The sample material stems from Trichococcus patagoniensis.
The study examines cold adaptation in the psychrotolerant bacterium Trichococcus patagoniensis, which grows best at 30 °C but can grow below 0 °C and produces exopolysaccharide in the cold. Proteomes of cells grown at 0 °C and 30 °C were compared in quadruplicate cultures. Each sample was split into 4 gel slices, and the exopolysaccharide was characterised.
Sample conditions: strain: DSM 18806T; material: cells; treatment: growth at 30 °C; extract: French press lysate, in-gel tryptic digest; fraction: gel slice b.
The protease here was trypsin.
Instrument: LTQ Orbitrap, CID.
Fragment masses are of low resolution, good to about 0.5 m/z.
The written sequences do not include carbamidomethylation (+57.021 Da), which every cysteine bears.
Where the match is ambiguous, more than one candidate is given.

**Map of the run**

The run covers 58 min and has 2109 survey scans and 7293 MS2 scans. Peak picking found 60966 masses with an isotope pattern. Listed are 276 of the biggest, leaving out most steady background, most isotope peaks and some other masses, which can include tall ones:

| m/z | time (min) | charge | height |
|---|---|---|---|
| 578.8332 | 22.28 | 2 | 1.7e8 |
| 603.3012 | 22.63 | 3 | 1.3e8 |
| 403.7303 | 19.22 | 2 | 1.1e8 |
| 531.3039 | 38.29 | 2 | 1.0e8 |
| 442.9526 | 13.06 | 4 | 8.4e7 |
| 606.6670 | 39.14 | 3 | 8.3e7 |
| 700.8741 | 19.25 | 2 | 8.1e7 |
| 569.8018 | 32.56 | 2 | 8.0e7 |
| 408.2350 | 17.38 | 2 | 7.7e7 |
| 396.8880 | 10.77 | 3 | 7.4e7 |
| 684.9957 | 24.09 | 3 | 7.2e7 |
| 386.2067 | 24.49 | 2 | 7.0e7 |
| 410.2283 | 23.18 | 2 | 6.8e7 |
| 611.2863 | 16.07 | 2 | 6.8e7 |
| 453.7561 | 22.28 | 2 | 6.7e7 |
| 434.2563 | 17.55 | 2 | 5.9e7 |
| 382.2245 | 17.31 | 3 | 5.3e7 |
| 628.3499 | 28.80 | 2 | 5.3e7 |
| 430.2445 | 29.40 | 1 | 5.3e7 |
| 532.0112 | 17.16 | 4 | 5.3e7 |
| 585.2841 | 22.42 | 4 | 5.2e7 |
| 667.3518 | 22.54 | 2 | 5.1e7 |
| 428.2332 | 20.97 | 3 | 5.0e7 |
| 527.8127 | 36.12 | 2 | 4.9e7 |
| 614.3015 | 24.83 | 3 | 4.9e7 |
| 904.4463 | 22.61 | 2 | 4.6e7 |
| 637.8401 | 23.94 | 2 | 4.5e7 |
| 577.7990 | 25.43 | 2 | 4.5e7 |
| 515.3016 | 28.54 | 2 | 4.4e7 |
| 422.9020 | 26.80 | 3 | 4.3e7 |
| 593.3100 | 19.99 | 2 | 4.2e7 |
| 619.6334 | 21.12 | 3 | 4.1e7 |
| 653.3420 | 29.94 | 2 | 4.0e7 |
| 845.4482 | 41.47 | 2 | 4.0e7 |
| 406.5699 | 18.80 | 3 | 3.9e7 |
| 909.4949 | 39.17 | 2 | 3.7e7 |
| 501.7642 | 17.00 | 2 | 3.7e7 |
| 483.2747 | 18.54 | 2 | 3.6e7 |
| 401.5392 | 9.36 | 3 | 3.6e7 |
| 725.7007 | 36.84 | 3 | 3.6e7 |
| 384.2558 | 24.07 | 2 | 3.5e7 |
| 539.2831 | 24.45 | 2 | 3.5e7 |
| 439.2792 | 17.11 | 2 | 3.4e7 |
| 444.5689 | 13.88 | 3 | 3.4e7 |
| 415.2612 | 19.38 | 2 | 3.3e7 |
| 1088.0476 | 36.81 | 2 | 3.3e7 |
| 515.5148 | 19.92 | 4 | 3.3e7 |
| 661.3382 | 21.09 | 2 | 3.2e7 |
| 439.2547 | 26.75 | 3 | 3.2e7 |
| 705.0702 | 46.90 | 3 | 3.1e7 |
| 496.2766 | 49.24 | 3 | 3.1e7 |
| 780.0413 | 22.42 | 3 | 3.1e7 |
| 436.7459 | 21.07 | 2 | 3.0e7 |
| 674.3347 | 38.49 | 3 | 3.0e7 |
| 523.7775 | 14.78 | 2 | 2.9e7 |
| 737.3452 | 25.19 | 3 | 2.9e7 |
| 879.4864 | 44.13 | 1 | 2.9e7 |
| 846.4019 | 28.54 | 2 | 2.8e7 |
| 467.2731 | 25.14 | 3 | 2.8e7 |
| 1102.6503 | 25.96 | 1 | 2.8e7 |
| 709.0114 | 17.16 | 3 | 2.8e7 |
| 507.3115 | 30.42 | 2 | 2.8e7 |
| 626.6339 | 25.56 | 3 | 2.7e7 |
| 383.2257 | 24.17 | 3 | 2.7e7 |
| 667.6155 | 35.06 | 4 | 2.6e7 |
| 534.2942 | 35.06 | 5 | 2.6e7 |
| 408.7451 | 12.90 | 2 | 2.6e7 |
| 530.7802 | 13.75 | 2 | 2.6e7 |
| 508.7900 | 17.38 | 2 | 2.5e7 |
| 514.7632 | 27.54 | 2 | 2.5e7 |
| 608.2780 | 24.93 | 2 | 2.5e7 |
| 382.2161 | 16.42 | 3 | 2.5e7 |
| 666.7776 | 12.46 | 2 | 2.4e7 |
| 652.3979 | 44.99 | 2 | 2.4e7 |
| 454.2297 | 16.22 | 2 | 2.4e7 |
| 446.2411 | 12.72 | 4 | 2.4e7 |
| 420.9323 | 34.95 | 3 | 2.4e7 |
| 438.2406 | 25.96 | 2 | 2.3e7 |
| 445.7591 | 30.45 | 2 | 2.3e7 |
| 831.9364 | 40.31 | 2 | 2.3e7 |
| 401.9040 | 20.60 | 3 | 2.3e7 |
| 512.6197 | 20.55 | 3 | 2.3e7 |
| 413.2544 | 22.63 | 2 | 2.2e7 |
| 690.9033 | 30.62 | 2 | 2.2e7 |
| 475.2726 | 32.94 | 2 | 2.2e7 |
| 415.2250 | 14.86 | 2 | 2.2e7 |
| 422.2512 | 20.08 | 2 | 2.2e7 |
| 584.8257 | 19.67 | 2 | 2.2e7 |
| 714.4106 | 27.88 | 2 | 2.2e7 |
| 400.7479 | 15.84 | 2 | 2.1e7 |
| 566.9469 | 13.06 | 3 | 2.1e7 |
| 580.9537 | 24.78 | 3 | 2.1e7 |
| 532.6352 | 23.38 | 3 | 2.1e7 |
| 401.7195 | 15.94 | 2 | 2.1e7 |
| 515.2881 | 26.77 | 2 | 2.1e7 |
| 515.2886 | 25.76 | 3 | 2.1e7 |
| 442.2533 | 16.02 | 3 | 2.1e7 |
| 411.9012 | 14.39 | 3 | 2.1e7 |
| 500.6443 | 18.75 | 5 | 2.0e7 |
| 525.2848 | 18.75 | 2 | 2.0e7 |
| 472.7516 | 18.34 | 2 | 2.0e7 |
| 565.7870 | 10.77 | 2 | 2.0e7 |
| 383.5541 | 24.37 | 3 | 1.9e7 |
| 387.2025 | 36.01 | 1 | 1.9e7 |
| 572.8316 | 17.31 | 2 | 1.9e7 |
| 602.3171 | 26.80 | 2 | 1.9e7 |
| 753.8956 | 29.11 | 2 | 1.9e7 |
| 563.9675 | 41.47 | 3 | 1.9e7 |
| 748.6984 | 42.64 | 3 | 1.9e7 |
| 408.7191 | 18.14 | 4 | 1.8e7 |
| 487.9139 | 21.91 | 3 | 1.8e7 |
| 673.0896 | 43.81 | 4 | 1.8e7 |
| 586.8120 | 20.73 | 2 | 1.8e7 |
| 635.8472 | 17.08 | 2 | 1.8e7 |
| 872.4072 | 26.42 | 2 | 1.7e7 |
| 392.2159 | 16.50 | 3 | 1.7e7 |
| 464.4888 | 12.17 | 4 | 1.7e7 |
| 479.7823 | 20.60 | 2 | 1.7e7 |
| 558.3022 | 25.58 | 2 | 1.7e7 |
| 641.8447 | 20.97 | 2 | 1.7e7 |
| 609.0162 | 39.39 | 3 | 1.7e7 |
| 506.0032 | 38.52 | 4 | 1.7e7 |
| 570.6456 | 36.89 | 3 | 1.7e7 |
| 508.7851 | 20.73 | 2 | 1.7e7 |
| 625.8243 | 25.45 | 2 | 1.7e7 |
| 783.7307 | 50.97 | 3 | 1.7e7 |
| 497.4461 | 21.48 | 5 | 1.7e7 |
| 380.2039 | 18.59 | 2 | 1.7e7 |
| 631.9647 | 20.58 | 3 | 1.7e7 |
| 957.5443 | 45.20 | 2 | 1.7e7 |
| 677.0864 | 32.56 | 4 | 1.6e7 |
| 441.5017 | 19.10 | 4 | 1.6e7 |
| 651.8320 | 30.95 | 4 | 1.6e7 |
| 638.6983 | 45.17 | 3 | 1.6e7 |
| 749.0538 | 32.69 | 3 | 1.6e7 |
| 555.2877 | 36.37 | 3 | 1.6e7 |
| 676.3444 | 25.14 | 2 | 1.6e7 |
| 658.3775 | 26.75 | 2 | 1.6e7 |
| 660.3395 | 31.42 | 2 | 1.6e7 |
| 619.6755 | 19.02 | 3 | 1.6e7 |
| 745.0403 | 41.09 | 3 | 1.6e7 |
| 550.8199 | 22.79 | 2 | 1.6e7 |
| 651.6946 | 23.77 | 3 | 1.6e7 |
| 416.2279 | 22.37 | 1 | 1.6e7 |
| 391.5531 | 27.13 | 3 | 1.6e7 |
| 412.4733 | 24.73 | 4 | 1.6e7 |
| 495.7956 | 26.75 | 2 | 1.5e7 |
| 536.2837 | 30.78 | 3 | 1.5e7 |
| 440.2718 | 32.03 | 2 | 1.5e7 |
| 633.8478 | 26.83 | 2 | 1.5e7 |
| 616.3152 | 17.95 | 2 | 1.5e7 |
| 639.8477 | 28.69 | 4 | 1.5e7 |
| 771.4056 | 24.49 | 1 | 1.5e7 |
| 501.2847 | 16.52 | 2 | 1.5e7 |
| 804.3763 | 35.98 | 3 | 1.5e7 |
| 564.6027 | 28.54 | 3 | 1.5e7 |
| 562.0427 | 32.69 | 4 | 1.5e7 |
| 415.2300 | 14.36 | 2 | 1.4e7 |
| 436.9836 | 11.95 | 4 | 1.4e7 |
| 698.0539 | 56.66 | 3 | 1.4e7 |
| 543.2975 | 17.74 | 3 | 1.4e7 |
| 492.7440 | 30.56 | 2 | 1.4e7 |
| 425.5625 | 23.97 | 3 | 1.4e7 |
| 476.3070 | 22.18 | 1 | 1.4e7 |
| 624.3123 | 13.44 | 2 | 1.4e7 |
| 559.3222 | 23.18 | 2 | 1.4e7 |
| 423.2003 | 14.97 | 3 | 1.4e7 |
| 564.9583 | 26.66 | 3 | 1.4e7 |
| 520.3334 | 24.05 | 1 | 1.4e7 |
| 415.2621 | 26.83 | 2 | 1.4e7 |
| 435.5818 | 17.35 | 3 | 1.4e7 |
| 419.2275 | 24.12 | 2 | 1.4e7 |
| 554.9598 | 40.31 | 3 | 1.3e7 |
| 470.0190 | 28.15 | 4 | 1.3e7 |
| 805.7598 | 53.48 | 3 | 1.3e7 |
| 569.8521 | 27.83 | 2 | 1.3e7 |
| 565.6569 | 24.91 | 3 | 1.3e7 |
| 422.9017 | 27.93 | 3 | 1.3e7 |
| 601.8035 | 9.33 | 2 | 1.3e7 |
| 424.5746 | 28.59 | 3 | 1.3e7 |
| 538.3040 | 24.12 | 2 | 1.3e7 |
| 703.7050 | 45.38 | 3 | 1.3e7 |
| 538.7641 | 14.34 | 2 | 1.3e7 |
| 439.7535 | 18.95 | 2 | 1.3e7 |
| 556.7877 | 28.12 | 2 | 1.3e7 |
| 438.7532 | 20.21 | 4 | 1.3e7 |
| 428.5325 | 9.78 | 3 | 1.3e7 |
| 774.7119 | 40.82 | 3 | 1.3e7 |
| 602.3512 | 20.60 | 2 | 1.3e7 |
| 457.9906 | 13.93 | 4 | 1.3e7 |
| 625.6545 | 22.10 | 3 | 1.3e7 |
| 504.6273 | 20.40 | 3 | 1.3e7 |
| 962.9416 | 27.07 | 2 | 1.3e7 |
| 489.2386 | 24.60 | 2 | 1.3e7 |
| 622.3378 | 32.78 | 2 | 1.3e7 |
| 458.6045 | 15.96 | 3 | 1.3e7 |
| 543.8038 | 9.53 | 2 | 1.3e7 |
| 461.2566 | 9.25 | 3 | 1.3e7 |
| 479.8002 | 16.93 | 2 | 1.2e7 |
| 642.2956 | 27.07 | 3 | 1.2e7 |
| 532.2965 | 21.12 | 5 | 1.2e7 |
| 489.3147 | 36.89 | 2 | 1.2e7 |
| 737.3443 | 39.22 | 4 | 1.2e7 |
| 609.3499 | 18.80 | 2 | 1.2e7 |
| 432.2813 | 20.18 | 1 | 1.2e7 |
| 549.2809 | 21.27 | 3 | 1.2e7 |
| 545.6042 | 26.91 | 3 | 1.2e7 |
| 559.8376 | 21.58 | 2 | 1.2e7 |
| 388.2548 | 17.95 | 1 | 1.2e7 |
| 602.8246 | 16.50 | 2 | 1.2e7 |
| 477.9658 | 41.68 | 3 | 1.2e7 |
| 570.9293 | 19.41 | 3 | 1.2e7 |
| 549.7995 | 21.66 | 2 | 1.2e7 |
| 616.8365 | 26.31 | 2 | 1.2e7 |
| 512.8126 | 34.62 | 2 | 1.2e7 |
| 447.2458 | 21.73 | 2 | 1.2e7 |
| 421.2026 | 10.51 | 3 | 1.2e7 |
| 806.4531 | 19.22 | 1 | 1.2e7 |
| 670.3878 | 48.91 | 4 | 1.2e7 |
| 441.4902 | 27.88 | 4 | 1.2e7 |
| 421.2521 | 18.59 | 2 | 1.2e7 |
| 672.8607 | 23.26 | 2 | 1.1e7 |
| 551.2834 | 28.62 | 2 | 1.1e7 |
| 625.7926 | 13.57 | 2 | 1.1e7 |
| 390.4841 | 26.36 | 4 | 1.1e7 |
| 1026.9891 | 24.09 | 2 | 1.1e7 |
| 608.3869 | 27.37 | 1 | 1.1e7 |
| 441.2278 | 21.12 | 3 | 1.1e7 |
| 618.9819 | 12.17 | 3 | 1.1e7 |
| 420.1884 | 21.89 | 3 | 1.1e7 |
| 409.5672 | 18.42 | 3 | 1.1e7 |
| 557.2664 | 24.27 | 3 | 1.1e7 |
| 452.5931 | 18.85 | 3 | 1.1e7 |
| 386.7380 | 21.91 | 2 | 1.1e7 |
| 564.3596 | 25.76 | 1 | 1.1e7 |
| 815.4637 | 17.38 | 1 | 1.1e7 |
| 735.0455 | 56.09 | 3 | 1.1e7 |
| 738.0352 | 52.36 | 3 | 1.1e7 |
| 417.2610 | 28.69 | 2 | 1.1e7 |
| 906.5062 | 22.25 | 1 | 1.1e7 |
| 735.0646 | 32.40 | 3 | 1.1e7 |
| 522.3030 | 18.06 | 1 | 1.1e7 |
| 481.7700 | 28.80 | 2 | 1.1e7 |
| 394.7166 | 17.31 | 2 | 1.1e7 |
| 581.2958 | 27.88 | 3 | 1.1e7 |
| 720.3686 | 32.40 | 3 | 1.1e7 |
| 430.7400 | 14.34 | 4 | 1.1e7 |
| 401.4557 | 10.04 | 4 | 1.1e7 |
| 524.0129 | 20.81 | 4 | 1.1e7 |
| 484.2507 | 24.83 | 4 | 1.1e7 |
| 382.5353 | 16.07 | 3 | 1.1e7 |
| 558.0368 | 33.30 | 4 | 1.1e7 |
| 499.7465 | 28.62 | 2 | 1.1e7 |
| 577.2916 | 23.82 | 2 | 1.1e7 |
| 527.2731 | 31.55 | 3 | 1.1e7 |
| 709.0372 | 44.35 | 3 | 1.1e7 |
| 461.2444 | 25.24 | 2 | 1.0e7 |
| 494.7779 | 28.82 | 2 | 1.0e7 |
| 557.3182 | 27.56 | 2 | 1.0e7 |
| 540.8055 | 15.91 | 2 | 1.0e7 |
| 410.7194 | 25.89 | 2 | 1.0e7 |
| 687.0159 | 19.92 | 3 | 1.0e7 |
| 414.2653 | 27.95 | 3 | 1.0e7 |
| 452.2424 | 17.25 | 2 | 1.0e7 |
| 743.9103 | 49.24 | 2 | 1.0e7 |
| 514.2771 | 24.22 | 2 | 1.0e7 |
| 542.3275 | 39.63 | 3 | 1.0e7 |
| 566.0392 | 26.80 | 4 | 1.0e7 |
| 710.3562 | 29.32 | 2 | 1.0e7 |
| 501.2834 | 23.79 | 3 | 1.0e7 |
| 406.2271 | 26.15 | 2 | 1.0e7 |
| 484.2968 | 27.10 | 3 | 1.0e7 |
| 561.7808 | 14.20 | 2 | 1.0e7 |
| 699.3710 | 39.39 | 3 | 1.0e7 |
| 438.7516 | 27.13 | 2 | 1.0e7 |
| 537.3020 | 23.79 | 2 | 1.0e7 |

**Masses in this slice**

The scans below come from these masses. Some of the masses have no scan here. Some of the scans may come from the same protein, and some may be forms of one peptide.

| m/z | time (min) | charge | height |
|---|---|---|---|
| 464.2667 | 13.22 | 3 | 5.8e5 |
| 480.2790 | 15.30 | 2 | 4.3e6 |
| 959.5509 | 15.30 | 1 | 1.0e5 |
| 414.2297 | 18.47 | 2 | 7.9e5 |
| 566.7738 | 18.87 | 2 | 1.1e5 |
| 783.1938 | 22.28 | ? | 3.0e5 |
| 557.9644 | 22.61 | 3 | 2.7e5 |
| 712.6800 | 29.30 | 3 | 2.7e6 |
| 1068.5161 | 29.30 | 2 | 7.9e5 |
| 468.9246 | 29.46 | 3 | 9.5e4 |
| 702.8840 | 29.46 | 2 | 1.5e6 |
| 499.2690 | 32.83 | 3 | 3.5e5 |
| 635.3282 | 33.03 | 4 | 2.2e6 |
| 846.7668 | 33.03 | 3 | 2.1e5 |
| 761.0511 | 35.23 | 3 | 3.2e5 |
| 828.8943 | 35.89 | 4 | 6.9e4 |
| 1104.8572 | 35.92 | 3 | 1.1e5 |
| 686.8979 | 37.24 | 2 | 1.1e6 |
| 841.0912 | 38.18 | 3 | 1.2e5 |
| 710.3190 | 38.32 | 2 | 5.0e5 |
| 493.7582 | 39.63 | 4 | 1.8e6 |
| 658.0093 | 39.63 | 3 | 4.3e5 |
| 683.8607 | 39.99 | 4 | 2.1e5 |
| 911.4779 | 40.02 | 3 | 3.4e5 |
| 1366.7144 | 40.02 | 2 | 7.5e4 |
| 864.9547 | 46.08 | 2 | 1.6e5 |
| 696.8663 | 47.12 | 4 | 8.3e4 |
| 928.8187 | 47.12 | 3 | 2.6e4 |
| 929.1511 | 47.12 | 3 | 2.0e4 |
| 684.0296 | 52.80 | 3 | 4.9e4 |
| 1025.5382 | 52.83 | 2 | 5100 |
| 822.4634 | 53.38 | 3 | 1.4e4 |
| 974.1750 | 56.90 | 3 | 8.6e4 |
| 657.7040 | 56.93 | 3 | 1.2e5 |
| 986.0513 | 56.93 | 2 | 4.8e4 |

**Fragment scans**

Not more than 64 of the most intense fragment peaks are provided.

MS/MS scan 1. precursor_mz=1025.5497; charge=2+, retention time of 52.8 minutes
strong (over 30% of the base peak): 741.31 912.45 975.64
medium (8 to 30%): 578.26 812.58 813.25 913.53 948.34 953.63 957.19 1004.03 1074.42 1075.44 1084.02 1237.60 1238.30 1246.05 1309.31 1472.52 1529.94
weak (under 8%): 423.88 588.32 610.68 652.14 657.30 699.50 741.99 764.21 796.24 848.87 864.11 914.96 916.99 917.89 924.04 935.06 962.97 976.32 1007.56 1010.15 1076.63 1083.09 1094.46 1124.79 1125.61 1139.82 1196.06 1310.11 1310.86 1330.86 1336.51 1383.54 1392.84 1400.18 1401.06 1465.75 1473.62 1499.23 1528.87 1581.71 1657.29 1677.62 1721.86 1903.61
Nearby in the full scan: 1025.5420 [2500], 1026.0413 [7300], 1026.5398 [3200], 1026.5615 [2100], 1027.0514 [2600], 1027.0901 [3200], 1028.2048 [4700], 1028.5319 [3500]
Annotated peaks: 578.26 is y5 | 741.31 is y6 | 812.58 is y7 | 975.64 is y8 | 1074.42 is y9 | 1237.60 is y10 | 864.11 is y14²⁺ | 912.45 is y15²⁺ | 813.25 is b7 | 976.32 is b8 | 1075.44 is b9 | 1472.52 is b12 | 1529.94 is b13 | 1383.54 is y11-NH3 | 1581.71 is y13-NH3 | 796.24 is b7-NH3 | 948.34 is a8 | 1076.63 is b9 isotope | 1473.62 is b12 isotope
Candidates:
1. LIPQVVYYVYAYGQM(ox)VK (0.99)
Protein: Threonine synthase (C8U37_11926, A0A2T5IDU3)

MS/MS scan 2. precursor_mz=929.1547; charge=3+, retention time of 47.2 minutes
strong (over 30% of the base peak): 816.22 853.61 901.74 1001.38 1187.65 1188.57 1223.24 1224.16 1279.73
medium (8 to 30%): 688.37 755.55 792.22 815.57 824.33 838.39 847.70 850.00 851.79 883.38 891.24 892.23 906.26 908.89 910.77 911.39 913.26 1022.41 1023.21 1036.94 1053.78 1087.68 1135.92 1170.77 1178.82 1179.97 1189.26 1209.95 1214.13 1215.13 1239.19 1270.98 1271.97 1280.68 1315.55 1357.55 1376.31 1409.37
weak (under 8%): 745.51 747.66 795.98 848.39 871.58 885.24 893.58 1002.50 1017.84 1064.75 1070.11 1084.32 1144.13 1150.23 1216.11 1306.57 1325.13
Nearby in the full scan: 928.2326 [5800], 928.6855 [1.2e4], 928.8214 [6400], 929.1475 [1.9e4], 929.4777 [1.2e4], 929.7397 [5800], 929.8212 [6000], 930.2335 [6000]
Annotated peaks: 901.74 is y15²⁺ | 1144.13 is y19²⁺ | 1187.65 is y20²⁺ | 792.22 is y20³⁺ | 1223.24 is y21²⁺ | 816.22 is y21³⁺ | 1279.73 is y22²⁺ | 853.61 is y22³⁺ | 1170.77 is b21²⁺ | 1357.55 is y11-H2O | 838.39 is b8-NH3 | 1064.75 is b10-H2O | 1022.41 is y17²⁺ or b19-H2O²⁺
Candidates:
1. LIIASNENKVLVDFFETGAYDRNR selected as M+1 (0.90)
Protein: Threonine synthase (C8U37_11926, A0A2T5IDU3)

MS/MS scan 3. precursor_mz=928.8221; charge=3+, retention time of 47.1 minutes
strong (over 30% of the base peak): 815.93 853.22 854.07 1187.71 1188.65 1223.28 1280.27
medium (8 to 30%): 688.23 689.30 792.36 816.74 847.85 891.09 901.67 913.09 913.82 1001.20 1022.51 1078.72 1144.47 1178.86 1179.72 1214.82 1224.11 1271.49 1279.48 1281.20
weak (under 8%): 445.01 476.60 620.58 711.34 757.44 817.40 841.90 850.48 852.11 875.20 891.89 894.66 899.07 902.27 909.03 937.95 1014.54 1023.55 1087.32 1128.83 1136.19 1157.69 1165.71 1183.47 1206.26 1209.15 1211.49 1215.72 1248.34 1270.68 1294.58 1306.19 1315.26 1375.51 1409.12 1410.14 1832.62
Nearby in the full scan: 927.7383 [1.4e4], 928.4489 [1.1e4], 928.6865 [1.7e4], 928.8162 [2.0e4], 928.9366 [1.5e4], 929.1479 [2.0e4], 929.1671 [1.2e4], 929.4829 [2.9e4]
Annotated peaks: 1375.51 is y11 | 688.23 is y11²⁺ | 852.11 is y14²⁺ | 901.67 is y15²⁺ | 1087.32 is y18²⁺ | 1144.47 is y19²⁺ | 1187.71 is y20²⁺ | 792.36 is y20³⁺ | 1223.28 is y21²⁺ | 815.93 is y21³⁺ | 1279.48 is y22²⁺ | 891.09 is y23³⁺ | 1294.58 is b12 | 1211.49 is y10-NH3 | 1270.68 is y22-H2O²⁺ | 1022.51 is y17²⁺ or b19-H2O²⁺ | 1178.86 is y20-H2O²⁺ or b11-NH3
Candidates:
1. LIIASNENKVLVDFFETGAYDRNR (0.99)
Protein: Threonine synthase (C8U37_11926, A0A2T5IDU3)

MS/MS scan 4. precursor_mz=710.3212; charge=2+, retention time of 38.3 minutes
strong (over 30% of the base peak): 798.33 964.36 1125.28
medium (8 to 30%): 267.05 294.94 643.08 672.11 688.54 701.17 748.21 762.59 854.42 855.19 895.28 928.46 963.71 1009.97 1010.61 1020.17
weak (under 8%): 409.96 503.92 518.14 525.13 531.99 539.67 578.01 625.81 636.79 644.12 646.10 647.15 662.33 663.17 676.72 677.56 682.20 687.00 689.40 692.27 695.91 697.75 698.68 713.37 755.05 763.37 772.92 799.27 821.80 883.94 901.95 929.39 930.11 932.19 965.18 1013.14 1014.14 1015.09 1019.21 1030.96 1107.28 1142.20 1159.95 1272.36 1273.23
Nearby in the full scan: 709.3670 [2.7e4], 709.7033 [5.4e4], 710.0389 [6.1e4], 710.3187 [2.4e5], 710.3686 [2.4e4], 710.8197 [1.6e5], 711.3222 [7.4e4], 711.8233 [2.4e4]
Annotated peaks: 518.14 is y4 | 647.15 is y5 | 748.21 is y6 | 895.28 is y7 | 1010.61 is y8 | 1125.28 is y9 | 1272.36 is y10 | 636.79 is y10²⁺ | 294.94 is b2 | 409.96 is b3 | 525.13 is b4 | 672.11 is b5 | 1273.23 is b10 | 1107.28 is y9-H2O | 755.05 is b6-H2O | 1013.14 is b8-H2O | 1142.20 is b9-H2O | 267.05 is a2 | 701.17 is precursor-H2O²⁺ | 1014.14 is b8-H2O isotope
Candidates:
1. FFDDFTEEELK (0.99)
Protein: Threonine synthase (C8U37_11926, A0A2T5IDU3)

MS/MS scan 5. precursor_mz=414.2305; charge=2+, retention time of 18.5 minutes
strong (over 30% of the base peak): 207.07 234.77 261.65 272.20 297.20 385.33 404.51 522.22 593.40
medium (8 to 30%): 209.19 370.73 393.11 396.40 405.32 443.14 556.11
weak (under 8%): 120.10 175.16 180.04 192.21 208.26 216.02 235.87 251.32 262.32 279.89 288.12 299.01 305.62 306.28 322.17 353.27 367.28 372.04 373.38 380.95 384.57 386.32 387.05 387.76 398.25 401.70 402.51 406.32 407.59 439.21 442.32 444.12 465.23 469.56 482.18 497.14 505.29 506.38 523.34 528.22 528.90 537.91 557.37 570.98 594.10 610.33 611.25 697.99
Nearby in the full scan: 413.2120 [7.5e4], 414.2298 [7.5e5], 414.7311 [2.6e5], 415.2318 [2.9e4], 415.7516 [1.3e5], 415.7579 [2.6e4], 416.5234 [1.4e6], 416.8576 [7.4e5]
Annotated peaks: 175.16 is y1 | 272.20 is y2 | 385.33 is y3 | 522.22 is y4 | 261.65 is y4²⁺ | 593.40 is y5 | 297.20 is y5²⁺ | 370.73 is y6²⁺ | 234.77 is b2 | 443.14 is b4 | 556.11 is b5 | 367.28 is y3-H2O | 288.12 is b3-H2O | 207.07 is a2 | 120.10 is immonium F | 386.32 is y3 isotope | 444.12 is b4 isotope | 523.34 is y4 isotope
Candidates:
1. SFAHLPR (0.99)
Protein: UDP-N-acetylmuramoyl-tripeptide--D-alanyl-D-alanine ligase (murF, A0A2T5IF31)

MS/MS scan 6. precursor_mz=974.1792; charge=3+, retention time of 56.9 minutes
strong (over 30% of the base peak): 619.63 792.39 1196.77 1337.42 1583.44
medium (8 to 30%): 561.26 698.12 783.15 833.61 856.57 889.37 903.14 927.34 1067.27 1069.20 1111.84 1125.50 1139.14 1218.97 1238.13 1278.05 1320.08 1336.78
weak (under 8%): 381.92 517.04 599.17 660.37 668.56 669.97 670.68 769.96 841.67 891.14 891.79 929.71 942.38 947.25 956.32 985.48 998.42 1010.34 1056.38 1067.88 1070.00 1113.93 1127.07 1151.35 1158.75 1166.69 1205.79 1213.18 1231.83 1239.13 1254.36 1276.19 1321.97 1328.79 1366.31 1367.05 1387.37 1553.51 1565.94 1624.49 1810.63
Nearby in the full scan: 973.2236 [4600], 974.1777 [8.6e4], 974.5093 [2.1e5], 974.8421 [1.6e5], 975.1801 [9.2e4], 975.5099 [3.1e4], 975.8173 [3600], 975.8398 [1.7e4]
Annotated peaks: 599.17 is y5 | 783.15 is y7 | 1010.34 is y9 | 1067.27 is y10 | 1583.44 is y15 | 792.39 is y15²⁺ | 841.67 is y16²⁺ | 891.14 is y17²⁺ | 1111.84 is y21²⁺ | 1276.19 is y25²⁺ | 698.12 is b8 | 1139.14 is b12 | 1238.13 is b13 | 619.63 is b13²⁺ | 1337.42 is b14 | 927.34 is b19²⁺ | 1069.20 is b22²⁺ | 1196.77 is b25²⁺ | 1239.13 is b13 isotope
Candidates:
1. QGAIAAGEPMNVVVPTGNFGNILAAYFAK (0.90)
Protein: Threonine synthase (C8U37_11926, A0A2T5IDU3)

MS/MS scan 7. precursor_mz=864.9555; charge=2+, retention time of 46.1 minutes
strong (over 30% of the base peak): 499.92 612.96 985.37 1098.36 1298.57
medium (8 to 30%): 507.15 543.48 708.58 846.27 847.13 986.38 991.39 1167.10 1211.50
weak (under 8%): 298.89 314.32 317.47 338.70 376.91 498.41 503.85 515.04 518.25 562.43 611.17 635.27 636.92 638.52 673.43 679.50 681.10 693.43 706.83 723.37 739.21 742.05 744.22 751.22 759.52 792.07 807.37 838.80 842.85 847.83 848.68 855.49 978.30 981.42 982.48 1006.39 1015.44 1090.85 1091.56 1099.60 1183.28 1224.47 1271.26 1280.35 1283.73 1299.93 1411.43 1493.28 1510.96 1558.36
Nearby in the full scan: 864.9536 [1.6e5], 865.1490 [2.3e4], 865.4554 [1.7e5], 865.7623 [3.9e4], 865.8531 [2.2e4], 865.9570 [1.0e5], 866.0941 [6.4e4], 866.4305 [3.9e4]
Annotated peaks: 507.15 is y5 | 751.22 is y7 | 985.37 is y9 | 1098.36 is y10 | 1211.50 is y11 | 1298.57 is y12 | 807.37 is y15²⁺ | 518.25 is b5 | 744.22 is b7 | 978.30 is b9 | 1091.56 is b10 | 986.38 is y9 isotope
Candidates:
1. DMALSILPHLMTTSAK (0.99)
Protein: Threonine synthase (C8U37_11926, A0A2T5IDU3)

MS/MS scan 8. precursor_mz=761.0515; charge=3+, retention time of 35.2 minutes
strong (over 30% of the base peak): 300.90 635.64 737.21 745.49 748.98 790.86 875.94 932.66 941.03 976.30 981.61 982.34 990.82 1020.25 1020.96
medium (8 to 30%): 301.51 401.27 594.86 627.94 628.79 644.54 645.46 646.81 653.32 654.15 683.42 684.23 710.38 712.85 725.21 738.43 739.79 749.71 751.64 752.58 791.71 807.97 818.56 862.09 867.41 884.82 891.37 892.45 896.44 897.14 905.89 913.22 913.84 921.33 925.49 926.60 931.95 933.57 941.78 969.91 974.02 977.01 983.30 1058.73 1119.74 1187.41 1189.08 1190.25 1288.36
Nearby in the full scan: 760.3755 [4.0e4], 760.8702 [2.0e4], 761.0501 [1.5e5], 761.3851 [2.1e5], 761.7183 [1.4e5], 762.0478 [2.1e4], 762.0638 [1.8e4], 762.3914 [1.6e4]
Annotated peaks: 300.90 is y3 | 862.09 is y8 | 976.30 is y9 | 896.44 is y17²⁺ | 969.91 is y18²⁺ | 1020.96 is y19²⁺ | 653.32 is b12²⁺ | 710.38 is b13²⁺ | 745.49 is b14²⁺ | 884.82 is b16²⁺ | 941.03 is b17²⁺ | 990.82 is b18²⁺ | 875.94 is b16-H2O²⁺
Candidates:
1. QLTFGTDEKDAVNAYDIVPGK (0.99)
Protein: UDP-N-acetylmuramoyl-tripeptide--D-alanyl-D-alanine ligase (murF, A0A2T5IF31)

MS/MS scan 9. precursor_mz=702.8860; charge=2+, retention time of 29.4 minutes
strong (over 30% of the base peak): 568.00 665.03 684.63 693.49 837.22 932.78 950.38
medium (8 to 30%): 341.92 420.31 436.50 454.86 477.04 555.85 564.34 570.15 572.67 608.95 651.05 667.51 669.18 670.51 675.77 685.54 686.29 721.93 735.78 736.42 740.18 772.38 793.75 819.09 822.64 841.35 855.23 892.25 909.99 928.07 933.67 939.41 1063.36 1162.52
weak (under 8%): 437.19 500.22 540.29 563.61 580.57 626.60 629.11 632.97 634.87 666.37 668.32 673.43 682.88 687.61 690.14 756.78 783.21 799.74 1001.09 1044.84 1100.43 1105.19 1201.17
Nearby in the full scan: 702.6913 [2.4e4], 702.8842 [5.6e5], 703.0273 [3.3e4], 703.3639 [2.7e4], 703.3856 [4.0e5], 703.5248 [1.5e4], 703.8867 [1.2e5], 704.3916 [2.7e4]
Annotated peaks: 477.04 is y5 | 665.03 is y7 | 837.22 is y9 | 950.38 is y10 | 1063.36 is y11 | 1162.52 is y12 | 341.92 is b3 | 454.86 is b4 | 568.00 is b5 | 669.18 is b6 | 740.18 is b7 | 841.35 is b8 | 1100.43 is b11 | 437.19 is b4-H2O | 651.05 is b6-H2O | 540.29 is a5 | 693.49 is precursor-H2O²⁺
Candidates:
1. EIVILTATSGDTGK (0.99)
Protein: Threonine synthase (C8U37_11926, A0A2T5IDU3)

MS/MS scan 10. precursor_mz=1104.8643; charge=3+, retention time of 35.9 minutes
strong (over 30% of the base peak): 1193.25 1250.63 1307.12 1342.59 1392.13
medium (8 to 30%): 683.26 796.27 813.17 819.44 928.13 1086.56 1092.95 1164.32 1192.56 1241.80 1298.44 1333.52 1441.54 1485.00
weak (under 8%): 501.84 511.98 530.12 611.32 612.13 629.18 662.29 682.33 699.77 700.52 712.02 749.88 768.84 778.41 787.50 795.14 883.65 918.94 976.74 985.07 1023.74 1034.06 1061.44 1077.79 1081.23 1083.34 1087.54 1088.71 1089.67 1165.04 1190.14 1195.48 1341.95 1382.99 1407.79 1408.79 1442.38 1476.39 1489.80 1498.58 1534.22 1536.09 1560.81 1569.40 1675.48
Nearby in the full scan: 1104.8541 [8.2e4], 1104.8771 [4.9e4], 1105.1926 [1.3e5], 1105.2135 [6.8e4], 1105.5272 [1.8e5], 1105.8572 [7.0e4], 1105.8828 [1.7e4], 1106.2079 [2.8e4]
Annotated peaks: 787.50 is y8 | 1195.48 is y11 | 662.29 is y12²⁺ | 712.02 is y13²⁺ | 768.84 is y14²⁺ | 819.44 is y15²⁺ | 883.65 is y16²⁺ | 918.94 is y17²⁺ | 976.74 is y18²⁺ | 1034.06 is y19²⁺ | 1164.32 is y21²⁺ | 1193.25 is y22²⁺ | 1250.63 is y23²⁺ | 1307.12 is y24²⁺ | 1342.59 is y25²⁺ | 1392.13 is y26²⁺ | 1441.54 is y27²⁺ | 1485.00 is y28²⁺ | 530.12 is b6 | 629.18 is b7 | 813.17 is b9 | 1190.14 is b23²⁺ | 1534.22 is b30²⁺ | 1241.80 is y23-H2O²⁺ | 611.32 is b7-H2O | 682.33 is b8-H2O | 683.26 is b8-NH3 | 1298.44 is y24-H2O²⁺ or y24-NH3²⁺ | 1333.52 is y25-H2O²⁺ or a14
Candidates:
1. GANTSVVAIDGNFDDAQTNVKNM(ox)FGNADLAAR (0.99)
Protein: Threonine synthase (C8U37_11926, A0A2T5IDU3)

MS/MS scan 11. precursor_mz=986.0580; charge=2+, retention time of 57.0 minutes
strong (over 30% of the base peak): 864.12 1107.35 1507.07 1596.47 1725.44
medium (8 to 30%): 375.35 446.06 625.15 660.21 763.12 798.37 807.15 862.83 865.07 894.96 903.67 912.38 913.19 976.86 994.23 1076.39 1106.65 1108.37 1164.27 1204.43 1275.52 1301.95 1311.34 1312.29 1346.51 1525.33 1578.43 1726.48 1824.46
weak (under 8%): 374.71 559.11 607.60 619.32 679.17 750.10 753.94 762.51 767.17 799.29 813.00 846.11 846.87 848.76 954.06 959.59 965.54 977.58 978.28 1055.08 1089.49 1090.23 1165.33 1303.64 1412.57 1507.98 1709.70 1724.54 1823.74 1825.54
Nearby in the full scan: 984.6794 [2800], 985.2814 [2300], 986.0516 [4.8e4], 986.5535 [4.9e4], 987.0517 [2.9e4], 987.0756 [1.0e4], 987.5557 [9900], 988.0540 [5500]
Annotated peaks: 446.06 is y4 | 559.11 is y5 | 660.21 is y6 | 807.15 is y7 | 864.12 is y8 | 1076.39 is y10 | 1204.43 is y11 | 1275.52 is y12 | 1346.51 is y13 | 625.15 is b7 | 767.17 is b9 | 994.23 is b11 | 1107.35 is b12 | 1164.27 is b13 | 1311.34 is b14 | 1412.57 is b15 | 1596.47 is b17 | 1725.44 is b18 | 846.11 is y8-H2O | 679.17 is b8-NH3 | 750.10 is b9-NH3 | 1089.49 is b12-H2O | 1090.23 is b12-NH3 | 1578.43 is b17-H2O | 976.86 is precursor-H2O²⁺ | 865.07 is y8 isotope | 1108.37 is b12 isotope | 1165.33 is b13 isotope | 1312.29 is b14 isotope | 1726.48 is b18 isotope
Candidates:
1. NALAALAAAQVLGM(ox)TIAEVK (0.99)
Protein: UDP-N-acetylmuramoyl-tripeptide--D-alanyl-D-alanine ligase (murF, A0A2T5IF31)

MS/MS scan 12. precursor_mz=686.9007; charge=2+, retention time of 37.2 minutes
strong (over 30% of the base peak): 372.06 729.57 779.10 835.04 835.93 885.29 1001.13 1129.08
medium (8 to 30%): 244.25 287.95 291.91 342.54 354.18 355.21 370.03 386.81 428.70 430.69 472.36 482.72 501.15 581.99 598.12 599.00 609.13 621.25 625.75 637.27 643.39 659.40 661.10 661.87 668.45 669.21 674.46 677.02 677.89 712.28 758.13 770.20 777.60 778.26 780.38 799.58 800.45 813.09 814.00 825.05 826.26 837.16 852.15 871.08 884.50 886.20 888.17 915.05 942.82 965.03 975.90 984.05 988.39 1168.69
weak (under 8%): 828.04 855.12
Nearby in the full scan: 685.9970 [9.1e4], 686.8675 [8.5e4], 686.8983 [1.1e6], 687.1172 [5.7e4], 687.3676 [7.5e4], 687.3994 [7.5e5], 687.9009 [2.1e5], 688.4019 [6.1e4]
Annotated peaks: 244.25 is y2 | 372.06 is y3 | 598.12 is y5 | 712.28 is y6 | 988.39 is y8 | 661.10 is b6 | 888.17 is b8 | 1001.13 is b9 | 758.13 is b7-NH3 | 677.89 is precursor-H2O²⁺
Candidates:
1. LAEAYLNIIQPK (0.99)
Protein: UDP-N-acetylmuramoyl-tripeptide--D-alanyl-D-alanine ligase (murF, A0A2T5IF31)

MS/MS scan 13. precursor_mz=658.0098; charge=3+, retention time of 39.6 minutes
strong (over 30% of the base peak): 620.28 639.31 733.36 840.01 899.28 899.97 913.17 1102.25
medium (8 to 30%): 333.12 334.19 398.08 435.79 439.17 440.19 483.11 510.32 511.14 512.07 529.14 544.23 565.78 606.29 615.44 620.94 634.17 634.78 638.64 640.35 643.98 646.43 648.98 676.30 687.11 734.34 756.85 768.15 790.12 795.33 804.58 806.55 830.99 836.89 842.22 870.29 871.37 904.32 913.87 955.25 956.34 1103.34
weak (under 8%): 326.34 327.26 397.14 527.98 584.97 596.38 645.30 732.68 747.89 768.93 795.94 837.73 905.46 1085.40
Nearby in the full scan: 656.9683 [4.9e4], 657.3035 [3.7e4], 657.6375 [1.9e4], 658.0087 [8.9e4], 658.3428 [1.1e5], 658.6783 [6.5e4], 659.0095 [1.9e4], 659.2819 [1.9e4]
Annotated peaks: 676.30 is y6 | 733.36 is y7 | 870.29 is y8 | 435.79 is y8²⁺ | 565.78 is y10²⁺ | 687.11 is y12²⁺ | 768.15 is y13²⁺ | 836.89 is y14²⁺ | 596.38 is y15³⁺ | 615.44 is y16³⁺ | 842.22 is b8 | 955.25 is b9 | 1102.25 is b10 | 620.28 is b11²⁺ | 648.98 is b12²⁺ | 747.89 is b14²⁺ | 804.58 is b15²⁺ | 840.01 is b16²⁺ | 913.17 is b17²⁺ | 1085.40 is b10-NH3 | 795.33 is b15-H2O²⁺ | 830.99 is b16-H2O²⁺ | 904.32 is b17-H2O²⁺ | 734.34 is y7 isotope | 871.37 is y8 isotope | 956.34 is b9 isotope | 1103.34 is b10 isotope
Candidates:
1. AGGNHYLELFHGPTIAFK (0.99)
Protein: Threonine synthase (C8U37_11926, A0A2T5IDU3)

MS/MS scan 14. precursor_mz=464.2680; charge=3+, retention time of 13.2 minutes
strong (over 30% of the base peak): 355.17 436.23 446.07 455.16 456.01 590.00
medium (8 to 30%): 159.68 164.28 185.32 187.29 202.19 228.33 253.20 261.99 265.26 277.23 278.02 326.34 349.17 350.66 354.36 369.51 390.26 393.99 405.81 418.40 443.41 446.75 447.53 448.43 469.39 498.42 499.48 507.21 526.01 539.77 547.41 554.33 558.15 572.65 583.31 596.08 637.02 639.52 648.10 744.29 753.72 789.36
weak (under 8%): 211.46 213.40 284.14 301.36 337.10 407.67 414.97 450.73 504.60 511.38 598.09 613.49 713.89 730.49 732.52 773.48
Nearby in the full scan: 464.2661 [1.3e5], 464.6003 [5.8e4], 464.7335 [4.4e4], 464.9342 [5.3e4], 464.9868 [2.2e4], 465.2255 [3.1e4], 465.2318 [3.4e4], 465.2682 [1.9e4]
Annotated peaks: 349.17 is y3 | 554.33 is y11²⁺ | 590.00 is y12²⁺ | 639.52 is y13²⁺ | 213.40 is b2 | 284.14 is b3 | 498.42 is b5 | 572.65 is b12²⁺
Candidates:
1. IVAITGSNGKTTTK (0.75)
Protein: UDP-N-acetylmuramoyl-tripeptide--D-alanyl-D-alanine ligase (murF, A0A2T5IF31), if the peptide is right

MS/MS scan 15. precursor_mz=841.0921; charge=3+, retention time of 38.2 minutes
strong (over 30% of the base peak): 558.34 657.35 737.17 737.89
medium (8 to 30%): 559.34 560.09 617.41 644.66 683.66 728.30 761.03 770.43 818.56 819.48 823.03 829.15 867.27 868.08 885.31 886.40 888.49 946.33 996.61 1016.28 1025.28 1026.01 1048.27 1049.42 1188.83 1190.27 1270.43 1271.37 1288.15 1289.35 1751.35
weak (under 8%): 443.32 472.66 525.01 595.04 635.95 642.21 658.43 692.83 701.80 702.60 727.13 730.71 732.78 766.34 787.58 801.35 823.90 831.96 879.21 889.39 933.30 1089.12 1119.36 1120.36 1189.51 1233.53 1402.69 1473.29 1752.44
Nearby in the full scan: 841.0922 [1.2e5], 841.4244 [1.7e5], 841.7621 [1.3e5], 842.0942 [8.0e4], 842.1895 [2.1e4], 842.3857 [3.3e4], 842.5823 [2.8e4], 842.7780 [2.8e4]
Annotated peaks: 558.34 is y5 | 657.35 is y6 | 770.43 is y7 | 885.31 is y8 | 1048.27 is y9 | 1119.36 is y10 | 1233.53 is y11 | 617.41 is y11²⁺ | 888.49 is y16²⁺ | 946.33 is y17²⁺ | 996.61 is y18²⁺ | 1025.28 is y19²⁺ | 683.66 is y19³⁺ | 732.78 is y20³⁺ | 766.34 is y21³⁺ | 1189.51 is b11 | 595.04 is b11²⁺ | 644.66 is b12²⁺ | 1402.69 is b13 | 701.80 is b13²⁺ | 737.17 is b14²⁺ | 818.56 is b15²⁺ | 1751.35 is b16 | 1270.43 is b12-H2O | 1271.37 is b12-NH3 | 692.83 is b13-H2O²⁺ | 728.30 is b14-H2O²⁺ or b7-H2O | 867.27 is y8-H2O or b16-H2O²⁺ | 1016.28 is y19-NH3²⁺ or y19-H2O²⁺ | 559.34 is y5 isotope | 658.43 is y6 isotope | 886.40 is y8 isotope | 1049.42 is y9 isotope | 1120.36 is y10 isotope | 1752.44 is b16 isotope
Candidates:
1. (pyro)-QLTFGTDEKDAVNAYDIVPGKTR (0.99)
Protein: UDP-N-acetylmuramoyl-tripeptide--D-alanyl-D-alanine ligase (murF, A0A2T5IF31)

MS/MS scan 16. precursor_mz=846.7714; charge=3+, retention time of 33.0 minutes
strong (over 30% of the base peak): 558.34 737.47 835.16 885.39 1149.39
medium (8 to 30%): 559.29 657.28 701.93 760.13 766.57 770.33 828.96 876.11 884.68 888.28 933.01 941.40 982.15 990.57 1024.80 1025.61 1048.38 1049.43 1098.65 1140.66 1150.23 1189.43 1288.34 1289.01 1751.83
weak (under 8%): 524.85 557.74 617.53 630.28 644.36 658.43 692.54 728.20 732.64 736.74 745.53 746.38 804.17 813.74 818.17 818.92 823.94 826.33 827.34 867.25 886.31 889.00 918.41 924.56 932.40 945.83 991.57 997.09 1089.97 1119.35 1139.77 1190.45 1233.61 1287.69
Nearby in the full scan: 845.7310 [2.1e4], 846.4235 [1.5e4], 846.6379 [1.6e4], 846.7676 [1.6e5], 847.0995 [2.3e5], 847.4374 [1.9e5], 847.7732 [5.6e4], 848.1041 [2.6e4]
Against scan 15, the neutral mass is about 17.04 Da heavier. Shared peaks include that scan's y9, y10, y11, y11²⁺, y16²⁺, y17²⁺, y19²⁺ and y21³⁺.
Annotated peaks: 558.34 is y5 | 657.28 is y6 | 770.33 is y7 | 885.39 is y8 | 1048.38 is y9 | 524.85 is y9²⁺ | 1119.35 is y10 | 1233.61 is y11 | 617.53 is y11²⁺ | 760.13 is y14²⁺ | 823.94 is y15²⁺ | 888.28 is y16²⁺ | 945.83 is y17²⁺ | 1024.80 is y19²⁺ | 1098.65 is y20²⁺ | 1149.39 is y21²⁺ | 766.57 is y21³⁺ | 804.17 is y22³⁺ | 884.68 is b16²⁺ | 941.40 is b17²⁺ | 630.28 is b6-H2O | 1189.43 is b11-NH3 | 644.36 is b12-H2O²⁺ | 736.74 is b14-H2O²⁺ | 932.40 is b17-H2O²⁺ | 982.15 is b18-H2O²⁺ | 559.29 is y5 isotope | 658.43 is y6 isotope | 886.31 is y8 isotope | 1049.43 is y9 isotope | 1190.45 is b11-NH3 isotope
Candidates:
1. QLTFGTDEKDAVNAYDIVPGKTR (0.99)
Protein: UDP-N-acetylmuramoyl-tripeptide--D-alanyl-D-alanine ligase (murF, A0A2T5IF31)

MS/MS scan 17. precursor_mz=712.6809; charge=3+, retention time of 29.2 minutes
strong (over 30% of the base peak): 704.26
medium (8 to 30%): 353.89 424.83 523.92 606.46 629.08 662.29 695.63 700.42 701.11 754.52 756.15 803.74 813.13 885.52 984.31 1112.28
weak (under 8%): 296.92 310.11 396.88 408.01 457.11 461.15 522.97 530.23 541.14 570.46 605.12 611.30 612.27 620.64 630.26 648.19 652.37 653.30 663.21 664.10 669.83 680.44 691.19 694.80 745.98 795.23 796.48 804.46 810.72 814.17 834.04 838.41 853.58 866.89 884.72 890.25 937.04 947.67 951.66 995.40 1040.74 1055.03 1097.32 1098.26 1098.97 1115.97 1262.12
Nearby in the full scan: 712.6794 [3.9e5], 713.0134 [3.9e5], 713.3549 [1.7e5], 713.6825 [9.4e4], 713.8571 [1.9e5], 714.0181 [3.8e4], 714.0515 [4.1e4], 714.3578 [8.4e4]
Compared with scan 10, this peptide measures about 1176.55 Da lighter. Shared peaks include scan 10's b6, b7 and b9. Shifted by that mass, divided by the ion's charge: that scan's y23²⁺ to 662.29 (y12²⁺ here), y25²⁺ to 754.52 (y14²⁺ here), y26²⁺ to 803.74 (y15²⁺ here).
Annotated peaks: 461.15 is y4 | 890.25 is y8 | 662.29 is y12²⁺ | 754.52 is y14²⁺ | 803.74 is y15²⁺ | 530.23 is b6 | 629.08 is b7 | 700.42 is b8 | 813.13 is b9 | 630.26 is b7 isotope | 814.17 is b9 isotope
Candidates:
1. GANTSVVAIDGNFDDAQTNVK (0.90)
Protein: Threonine synthase (C8U37_11926, A0A2T5IDU3)

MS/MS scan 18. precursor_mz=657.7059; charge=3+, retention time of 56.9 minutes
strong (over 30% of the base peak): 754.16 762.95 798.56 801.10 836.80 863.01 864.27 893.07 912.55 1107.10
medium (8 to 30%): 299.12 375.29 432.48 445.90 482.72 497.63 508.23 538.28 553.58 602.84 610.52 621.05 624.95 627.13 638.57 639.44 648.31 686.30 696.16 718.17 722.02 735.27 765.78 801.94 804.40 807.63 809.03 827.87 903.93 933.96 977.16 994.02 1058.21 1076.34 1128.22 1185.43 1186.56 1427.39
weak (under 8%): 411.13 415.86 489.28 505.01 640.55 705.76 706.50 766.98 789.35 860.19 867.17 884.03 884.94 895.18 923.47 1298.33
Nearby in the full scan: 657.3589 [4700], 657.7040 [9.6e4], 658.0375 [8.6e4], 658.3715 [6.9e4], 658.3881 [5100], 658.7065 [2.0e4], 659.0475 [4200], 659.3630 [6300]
Annotated peaks: 375.29 is y3 | 864.27 is y8 | 1076.34 is y10 | 602.84 is y11²⁺ | 638.57 is y12²⁺ | 765.78 is y15²⁺ | 801.10 is y16²⁺ | 836.80 is y17²⁺ | 893.07 is y18²⁺ | 299.12 is b3 | 696.16 is b8 | 895.18 is b10 | 497.63 is b11²⁺ | 798.56 is b17²⁺ | 912.55 is b19²⁺ | 789.35 is y7-H2O | 827.87 is y17-H2O²⁺ | 903.93 is b19-H2O²⁺
Candidates:
1. NALAALAAAQVLGM(ox)TIAEVK (0.99)
Protein: UDP-N-acetylmuramoyl-tripeptide--D-alanyl-D-alanine ligase (murF, A0A2T5IF31)

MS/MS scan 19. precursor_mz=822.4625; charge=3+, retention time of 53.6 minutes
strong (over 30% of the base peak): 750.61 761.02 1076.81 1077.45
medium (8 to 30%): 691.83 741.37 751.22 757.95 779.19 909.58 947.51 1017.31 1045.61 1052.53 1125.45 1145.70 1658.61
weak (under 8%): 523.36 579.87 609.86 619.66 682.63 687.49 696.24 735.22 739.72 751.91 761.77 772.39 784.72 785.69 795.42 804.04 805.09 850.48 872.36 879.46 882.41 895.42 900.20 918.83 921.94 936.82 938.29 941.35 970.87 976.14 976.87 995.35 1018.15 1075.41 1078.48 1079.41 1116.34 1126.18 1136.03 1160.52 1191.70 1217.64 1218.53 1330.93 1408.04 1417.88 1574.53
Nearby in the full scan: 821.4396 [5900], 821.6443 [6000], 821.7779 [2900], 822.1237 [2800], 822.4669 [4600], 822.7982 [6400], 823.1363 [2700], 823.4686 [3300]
Annotated peaks: 1045.61 is y9 | 523.36 is y9²⁺ | 1160.52 is y10 | 1217.64 is y11 | 1077.45 is y20²⁺ | 761.02 is y21³⁺ | 879.46 is b17²⁺ | 1017.31 is b19²⁺ | 779.19 is y22-H2O³⁺ or y22-NH3³⁺ | 1218.53 is y11 isotope
Candidates:
1. LAKPDVAIITLIGDSHLEFLGSR (0.90)
Protein: UDP-N-acetylmuramoyl-tripeptide--D-alanyl-D-alanine ligase (murF, A0A2T5IF31)

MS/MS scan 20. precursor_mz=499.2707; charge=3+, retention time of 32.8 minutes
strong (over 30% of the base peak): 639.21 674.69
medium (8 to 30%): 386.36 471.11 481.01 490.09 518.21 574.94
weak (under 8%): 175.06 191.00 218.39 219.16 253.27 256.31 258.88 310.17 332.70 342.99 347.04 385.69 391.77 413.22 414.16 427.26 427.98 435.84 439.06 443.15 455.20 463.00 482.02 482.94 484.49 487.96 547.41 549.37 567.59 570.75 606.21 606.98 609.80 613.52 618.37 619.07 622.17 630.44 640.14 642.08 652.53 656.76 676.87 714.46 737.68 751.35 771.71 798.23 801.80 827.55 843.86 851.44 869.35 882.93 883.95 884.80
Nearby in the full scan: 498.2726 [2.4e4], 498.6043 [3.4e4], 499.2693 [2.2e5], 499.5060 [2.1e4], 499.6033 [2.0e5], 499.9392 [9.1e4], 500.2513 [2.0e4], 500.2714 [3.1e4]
Annotated peaks: 751.35 is y6 | 518.21 is y9²⁺ | 574.94 is y10²⁺ | 639.21 is y11²⁺ | 674.69 is y12²⁺ | 219.16 is b2
Candidates:
1. FAEINAVVFDSRK (0.95)
Protein: UDP-N-acetylmuramoyl-tripeptide--D-alanyl-D-alanine ligase (murF, A0A2T5IF31)

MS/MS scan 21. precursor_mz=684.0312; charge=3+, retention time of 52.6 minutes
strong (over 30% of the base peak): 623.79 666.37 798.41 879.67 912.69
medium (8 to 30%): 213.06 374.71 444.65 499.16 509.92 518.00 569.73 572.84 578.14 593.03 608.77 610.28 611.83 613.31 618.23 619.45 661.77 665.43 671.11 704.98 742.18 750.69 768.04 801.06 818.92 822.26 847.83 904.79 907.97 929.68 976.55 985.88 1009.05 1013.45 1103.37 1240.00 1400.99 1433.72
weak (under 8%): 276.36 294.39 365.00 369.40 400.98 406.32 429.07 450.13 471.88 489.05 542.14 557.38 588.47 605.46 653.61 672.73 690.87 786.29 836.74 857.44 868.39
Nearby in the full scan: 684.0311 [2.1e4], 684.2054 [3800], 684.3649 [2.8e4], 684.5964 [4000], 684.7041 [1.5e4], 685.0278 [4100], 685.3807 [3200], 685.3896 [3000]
The same neutral mass as scan 1, in a different charge state and at about the same time. The peaks in common include scan 1's b8, y5 and y15²⁺.
Annotated peaks: 578.14 is y5 | 750.69 is y12²⁺ | 912.69 is y15²⁺ | 276.36 is b5²⁺ | 976.55 is b8 | 489.05 is b8²⁺
Candidates:
1. LIPQVVYYVYAYGQM(ox)VK (0.90)
Protein: Threonine synthase (C8U37_11926, A0A2T5IDU3)

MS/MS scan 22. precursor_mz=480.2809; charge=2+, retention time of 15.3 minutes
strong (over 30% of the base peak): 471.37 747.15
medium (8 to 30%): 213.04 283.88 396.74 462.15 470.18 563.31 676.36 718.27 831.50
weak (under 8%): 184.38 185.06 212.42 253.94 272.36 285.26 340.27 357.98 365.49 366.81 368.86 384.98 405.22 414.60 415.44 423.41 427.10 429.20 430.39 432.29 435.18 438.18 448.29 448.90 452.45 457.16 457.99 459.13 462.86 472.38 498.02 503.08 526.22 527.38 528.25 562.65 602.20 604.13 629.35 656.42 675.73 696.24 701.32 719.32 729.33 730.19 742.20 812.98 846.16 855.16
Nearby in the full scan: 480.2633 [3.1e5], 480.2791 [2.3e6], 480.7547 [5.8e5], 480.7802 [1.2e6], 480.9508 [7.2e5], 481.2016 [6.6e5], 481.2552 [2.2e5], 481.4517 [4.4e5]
Annotated peaks: 405.22 is y4 | 462.15 is y5 | 563.31 is y6 | 676.36 is y7 | 747.15 is y8 | 846.16 is y9 | 213.04 is b2 | 283.88 is b3 | 498.02 is b5 | 729.33 is y8-H2O | 730.19 is y8-NH3 | 185.06 is a2 | 470.18 is a5 | 471.37 is precursor-H2O²⁺
Candidates:
1. IVAITGSNGK (0.99)
Protein: UDP-N-acetylmuramoyl-tripeptide--D-alanyl-D-alanine ligase (murF, A0A2T5IF31)

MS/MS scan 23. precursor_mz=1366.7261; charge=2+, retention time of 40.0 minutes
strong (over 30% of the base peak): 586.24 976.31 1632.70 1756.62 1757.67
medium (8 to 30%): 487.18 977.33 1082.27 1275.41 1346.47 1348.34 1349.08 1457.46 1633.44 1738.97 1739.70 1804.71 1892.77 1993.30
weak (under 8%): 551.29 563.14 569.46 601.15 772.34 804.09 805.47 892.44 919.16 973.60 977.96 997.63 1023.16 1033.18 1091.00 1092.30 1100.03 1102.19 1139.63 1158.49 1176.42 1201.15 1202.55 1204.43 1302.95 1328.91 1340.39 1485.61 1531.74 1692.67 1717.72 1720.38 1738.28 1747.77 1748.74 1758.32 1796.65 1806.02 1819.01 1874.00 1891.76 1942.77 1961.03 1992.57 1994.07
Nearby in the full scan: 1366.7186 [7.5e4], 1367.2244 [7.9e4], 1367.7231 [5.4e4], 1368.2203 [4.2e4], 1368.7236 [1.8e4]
Annotated peaks: 487.18 is y4 | 586.24 is y5 | 772.34 is y7 | 919.16 is y8 | 976.31 is y9 | 1204.43 is y11 | 1275.41 is y12 | 1346.47 is y13 | 1531.74 is y15 | 1632.70 is y16 | 1747.77 is y17 | 1804.71 is y18 | 1891.76 is y19 | 1139.63 is y23²⁺ | 1756.62 is b18 | 1961.03 is b20 | 1082.27 is b11-H2O | 1738.97 is b18-H2O | 1739.70 is b18-NH3 | 1796.65 is b19-NH3 | 1942.77 is b20-H2O | 1457.46 is b15 or y14-NH3 | 977.33 is y9 isotope | 1748.74 is y17 isotope | 1757.67 is b18 isotope
Candidates:
1. EIVILTATSGDTGKAALDGFADVPNTR (0.90)
Protein: Threonine synthase (C8U37_11926, A0A2T5IDU3)

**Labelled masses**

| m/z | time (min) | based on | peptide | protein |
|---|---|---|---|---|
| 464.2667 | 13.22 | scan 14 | IVAITGSNGKTTTK (uncertain) | murF, if the peptide is right |
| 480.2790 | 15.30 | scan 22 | IVAITGSNGK | murF |
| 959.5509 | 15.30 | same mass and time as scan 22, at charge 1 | IVAITGSNGK | murF |
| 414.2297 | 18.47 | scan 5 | SFAHLPR | murF |
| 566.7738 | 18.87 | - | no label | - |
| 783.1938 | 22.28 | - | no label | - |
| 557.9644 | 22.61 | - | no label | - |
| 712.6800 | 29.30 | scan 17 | GANTSVVAIDGNFDDAQTNVK | Threonine synthase (A0A2T5IDU3) |
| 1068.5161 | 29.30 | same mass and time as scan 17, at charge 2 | GANTSVVAIDGNFDDAQTNVK | Threonine synthase (A0A2T5IDU3) |
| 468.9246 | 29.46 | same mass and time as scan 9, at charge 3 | EIVILTATSGDTGK | Threonine synthase (A0A2T5IDU3) |
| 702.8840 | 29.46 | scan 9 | EIVILTATSGDTGK | Threonine synthase (A0A2T5IDU3) |
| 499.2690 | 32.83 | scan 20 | FAEINAVVFDSRK | murF |
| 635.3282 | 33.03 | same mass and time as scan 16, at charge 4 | QLTFGTDEKDAVNAYDIVPGKTR | murF |
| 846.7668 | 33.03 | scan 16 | QLTFGTDEKDAVNAYDIVPGKTR | murF |
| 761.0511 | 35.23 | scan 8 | QLTFGTDEKDAVNAYDIVPGK | murF |
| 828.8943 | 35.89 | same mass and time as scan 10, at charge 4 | GANTSVVAIDGNFDDAQTNVKNM(ox)FGNADLAAR | Threonine synthase (A0A2T5IDU3) |
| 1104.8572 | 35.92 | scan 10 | GANTSVVAIDGNFDDAQTNVKNM(ox)FGNADLAAR | Threonine synthase (A0A2T5IDU3) |
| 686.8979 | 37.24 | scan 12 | LAEAYLNIIQPK | murF |
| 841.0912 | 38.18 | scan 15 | (pyro)-QLTFGTDEKDAVNAYDIVPGKTR | murF |
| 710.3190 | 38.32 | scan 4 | FFDDFTEEELK | Threonine synthase (A0A2T5IDU3) |
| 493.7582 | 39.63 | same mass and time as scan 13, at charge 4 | AGGNHYLELFHGPTIAFK | Threonine synthase (A0A2T5IDU3) |
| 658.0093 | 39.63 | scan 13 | AGGNHYLELFHGPTIAFK | Threonine synthase (A0A2T5IDU3) |
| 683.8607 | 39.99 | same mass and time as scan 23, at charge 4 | EIVILTATSGDTGKAALDGFADVPNTR | Threonine synthase (A0A2T5IDU3) |
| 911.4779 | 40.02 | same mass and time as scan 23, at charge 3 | EIVILTATSGDTGKAALDGFADVPNTR | Threonine synthase (A0A2T5IDU3) |
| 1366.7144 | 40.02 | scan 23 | EIVILTATSGDTGKAALDGFADVPNTR | Threonine synthase (A0A2T5IDU3) |
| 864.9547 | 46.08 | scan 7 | DMALSILPHLMTTSAK | Threonine synthase (A0A2T5IDU3) |
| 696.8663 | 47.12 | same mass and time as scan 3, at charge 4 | LIIASNENKVLVDFFETGAYDRNR | Threonine synthase (A0A2T5IDU3) |
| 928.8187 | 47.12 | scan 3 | LIIASNENKVLVDFFETGAYDRNR | Threonine synthase (A0A2T5IDU3) |
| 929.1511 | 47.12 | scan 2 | LIIASNENKVLVDFFETGAYDRNR selected as M+1 | Threonine synthase (A0A2T5IDU3) |
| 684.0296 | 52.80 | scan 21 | LIPQVVYYVYAYGQM(ox)VK | Threonine synthase (A0A2T5IDU3) |
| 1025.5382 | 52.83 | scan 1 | LIPQVVYYVYAYGQM(ox)VK | Threonine synthase (A0A2T5IDU3) |
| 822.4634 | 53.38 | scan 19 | LAKPDVAIITLIGDSHLEFLGSR | murF |
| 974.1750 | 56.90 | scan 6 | QGAIAAGEPMNVVVPTGNFGNILAAYFAK | Threonine synthase (A0A2T5IDU3) |
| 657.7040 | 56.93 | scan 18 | NALAALAAAQVLGM(ox)TIAEVK | murF |
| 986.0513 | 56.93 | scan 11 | NALAALAAAQVLGM(ox)TIAEVK | murF |

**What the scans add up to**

- Scans 1, 2, 3, 4, 6, 7, 9, 10, 13, 17, 21 and 23: 10 peptides of Threonine synthase (C8U37_11926, A0A2T5IDU3). These scans cover residues 62-72, 94-127, 134-160, 183-214, 233-278 and 287-310 of its 495 residues.
- Scans 5, 8, 11, 12, 15, 16, 18, 19, 20 and 22: 8 peptides of UDP-N-acetylmuramoyl-tripeptide--D-alanyl-D-alanine ligase (murF, A0A2T5IF31). These scans cover residues 24-36, 95-116, 178-200, 241-263, 288-307 and 349-355 of its 458 residues. Scan 14 may belong here too.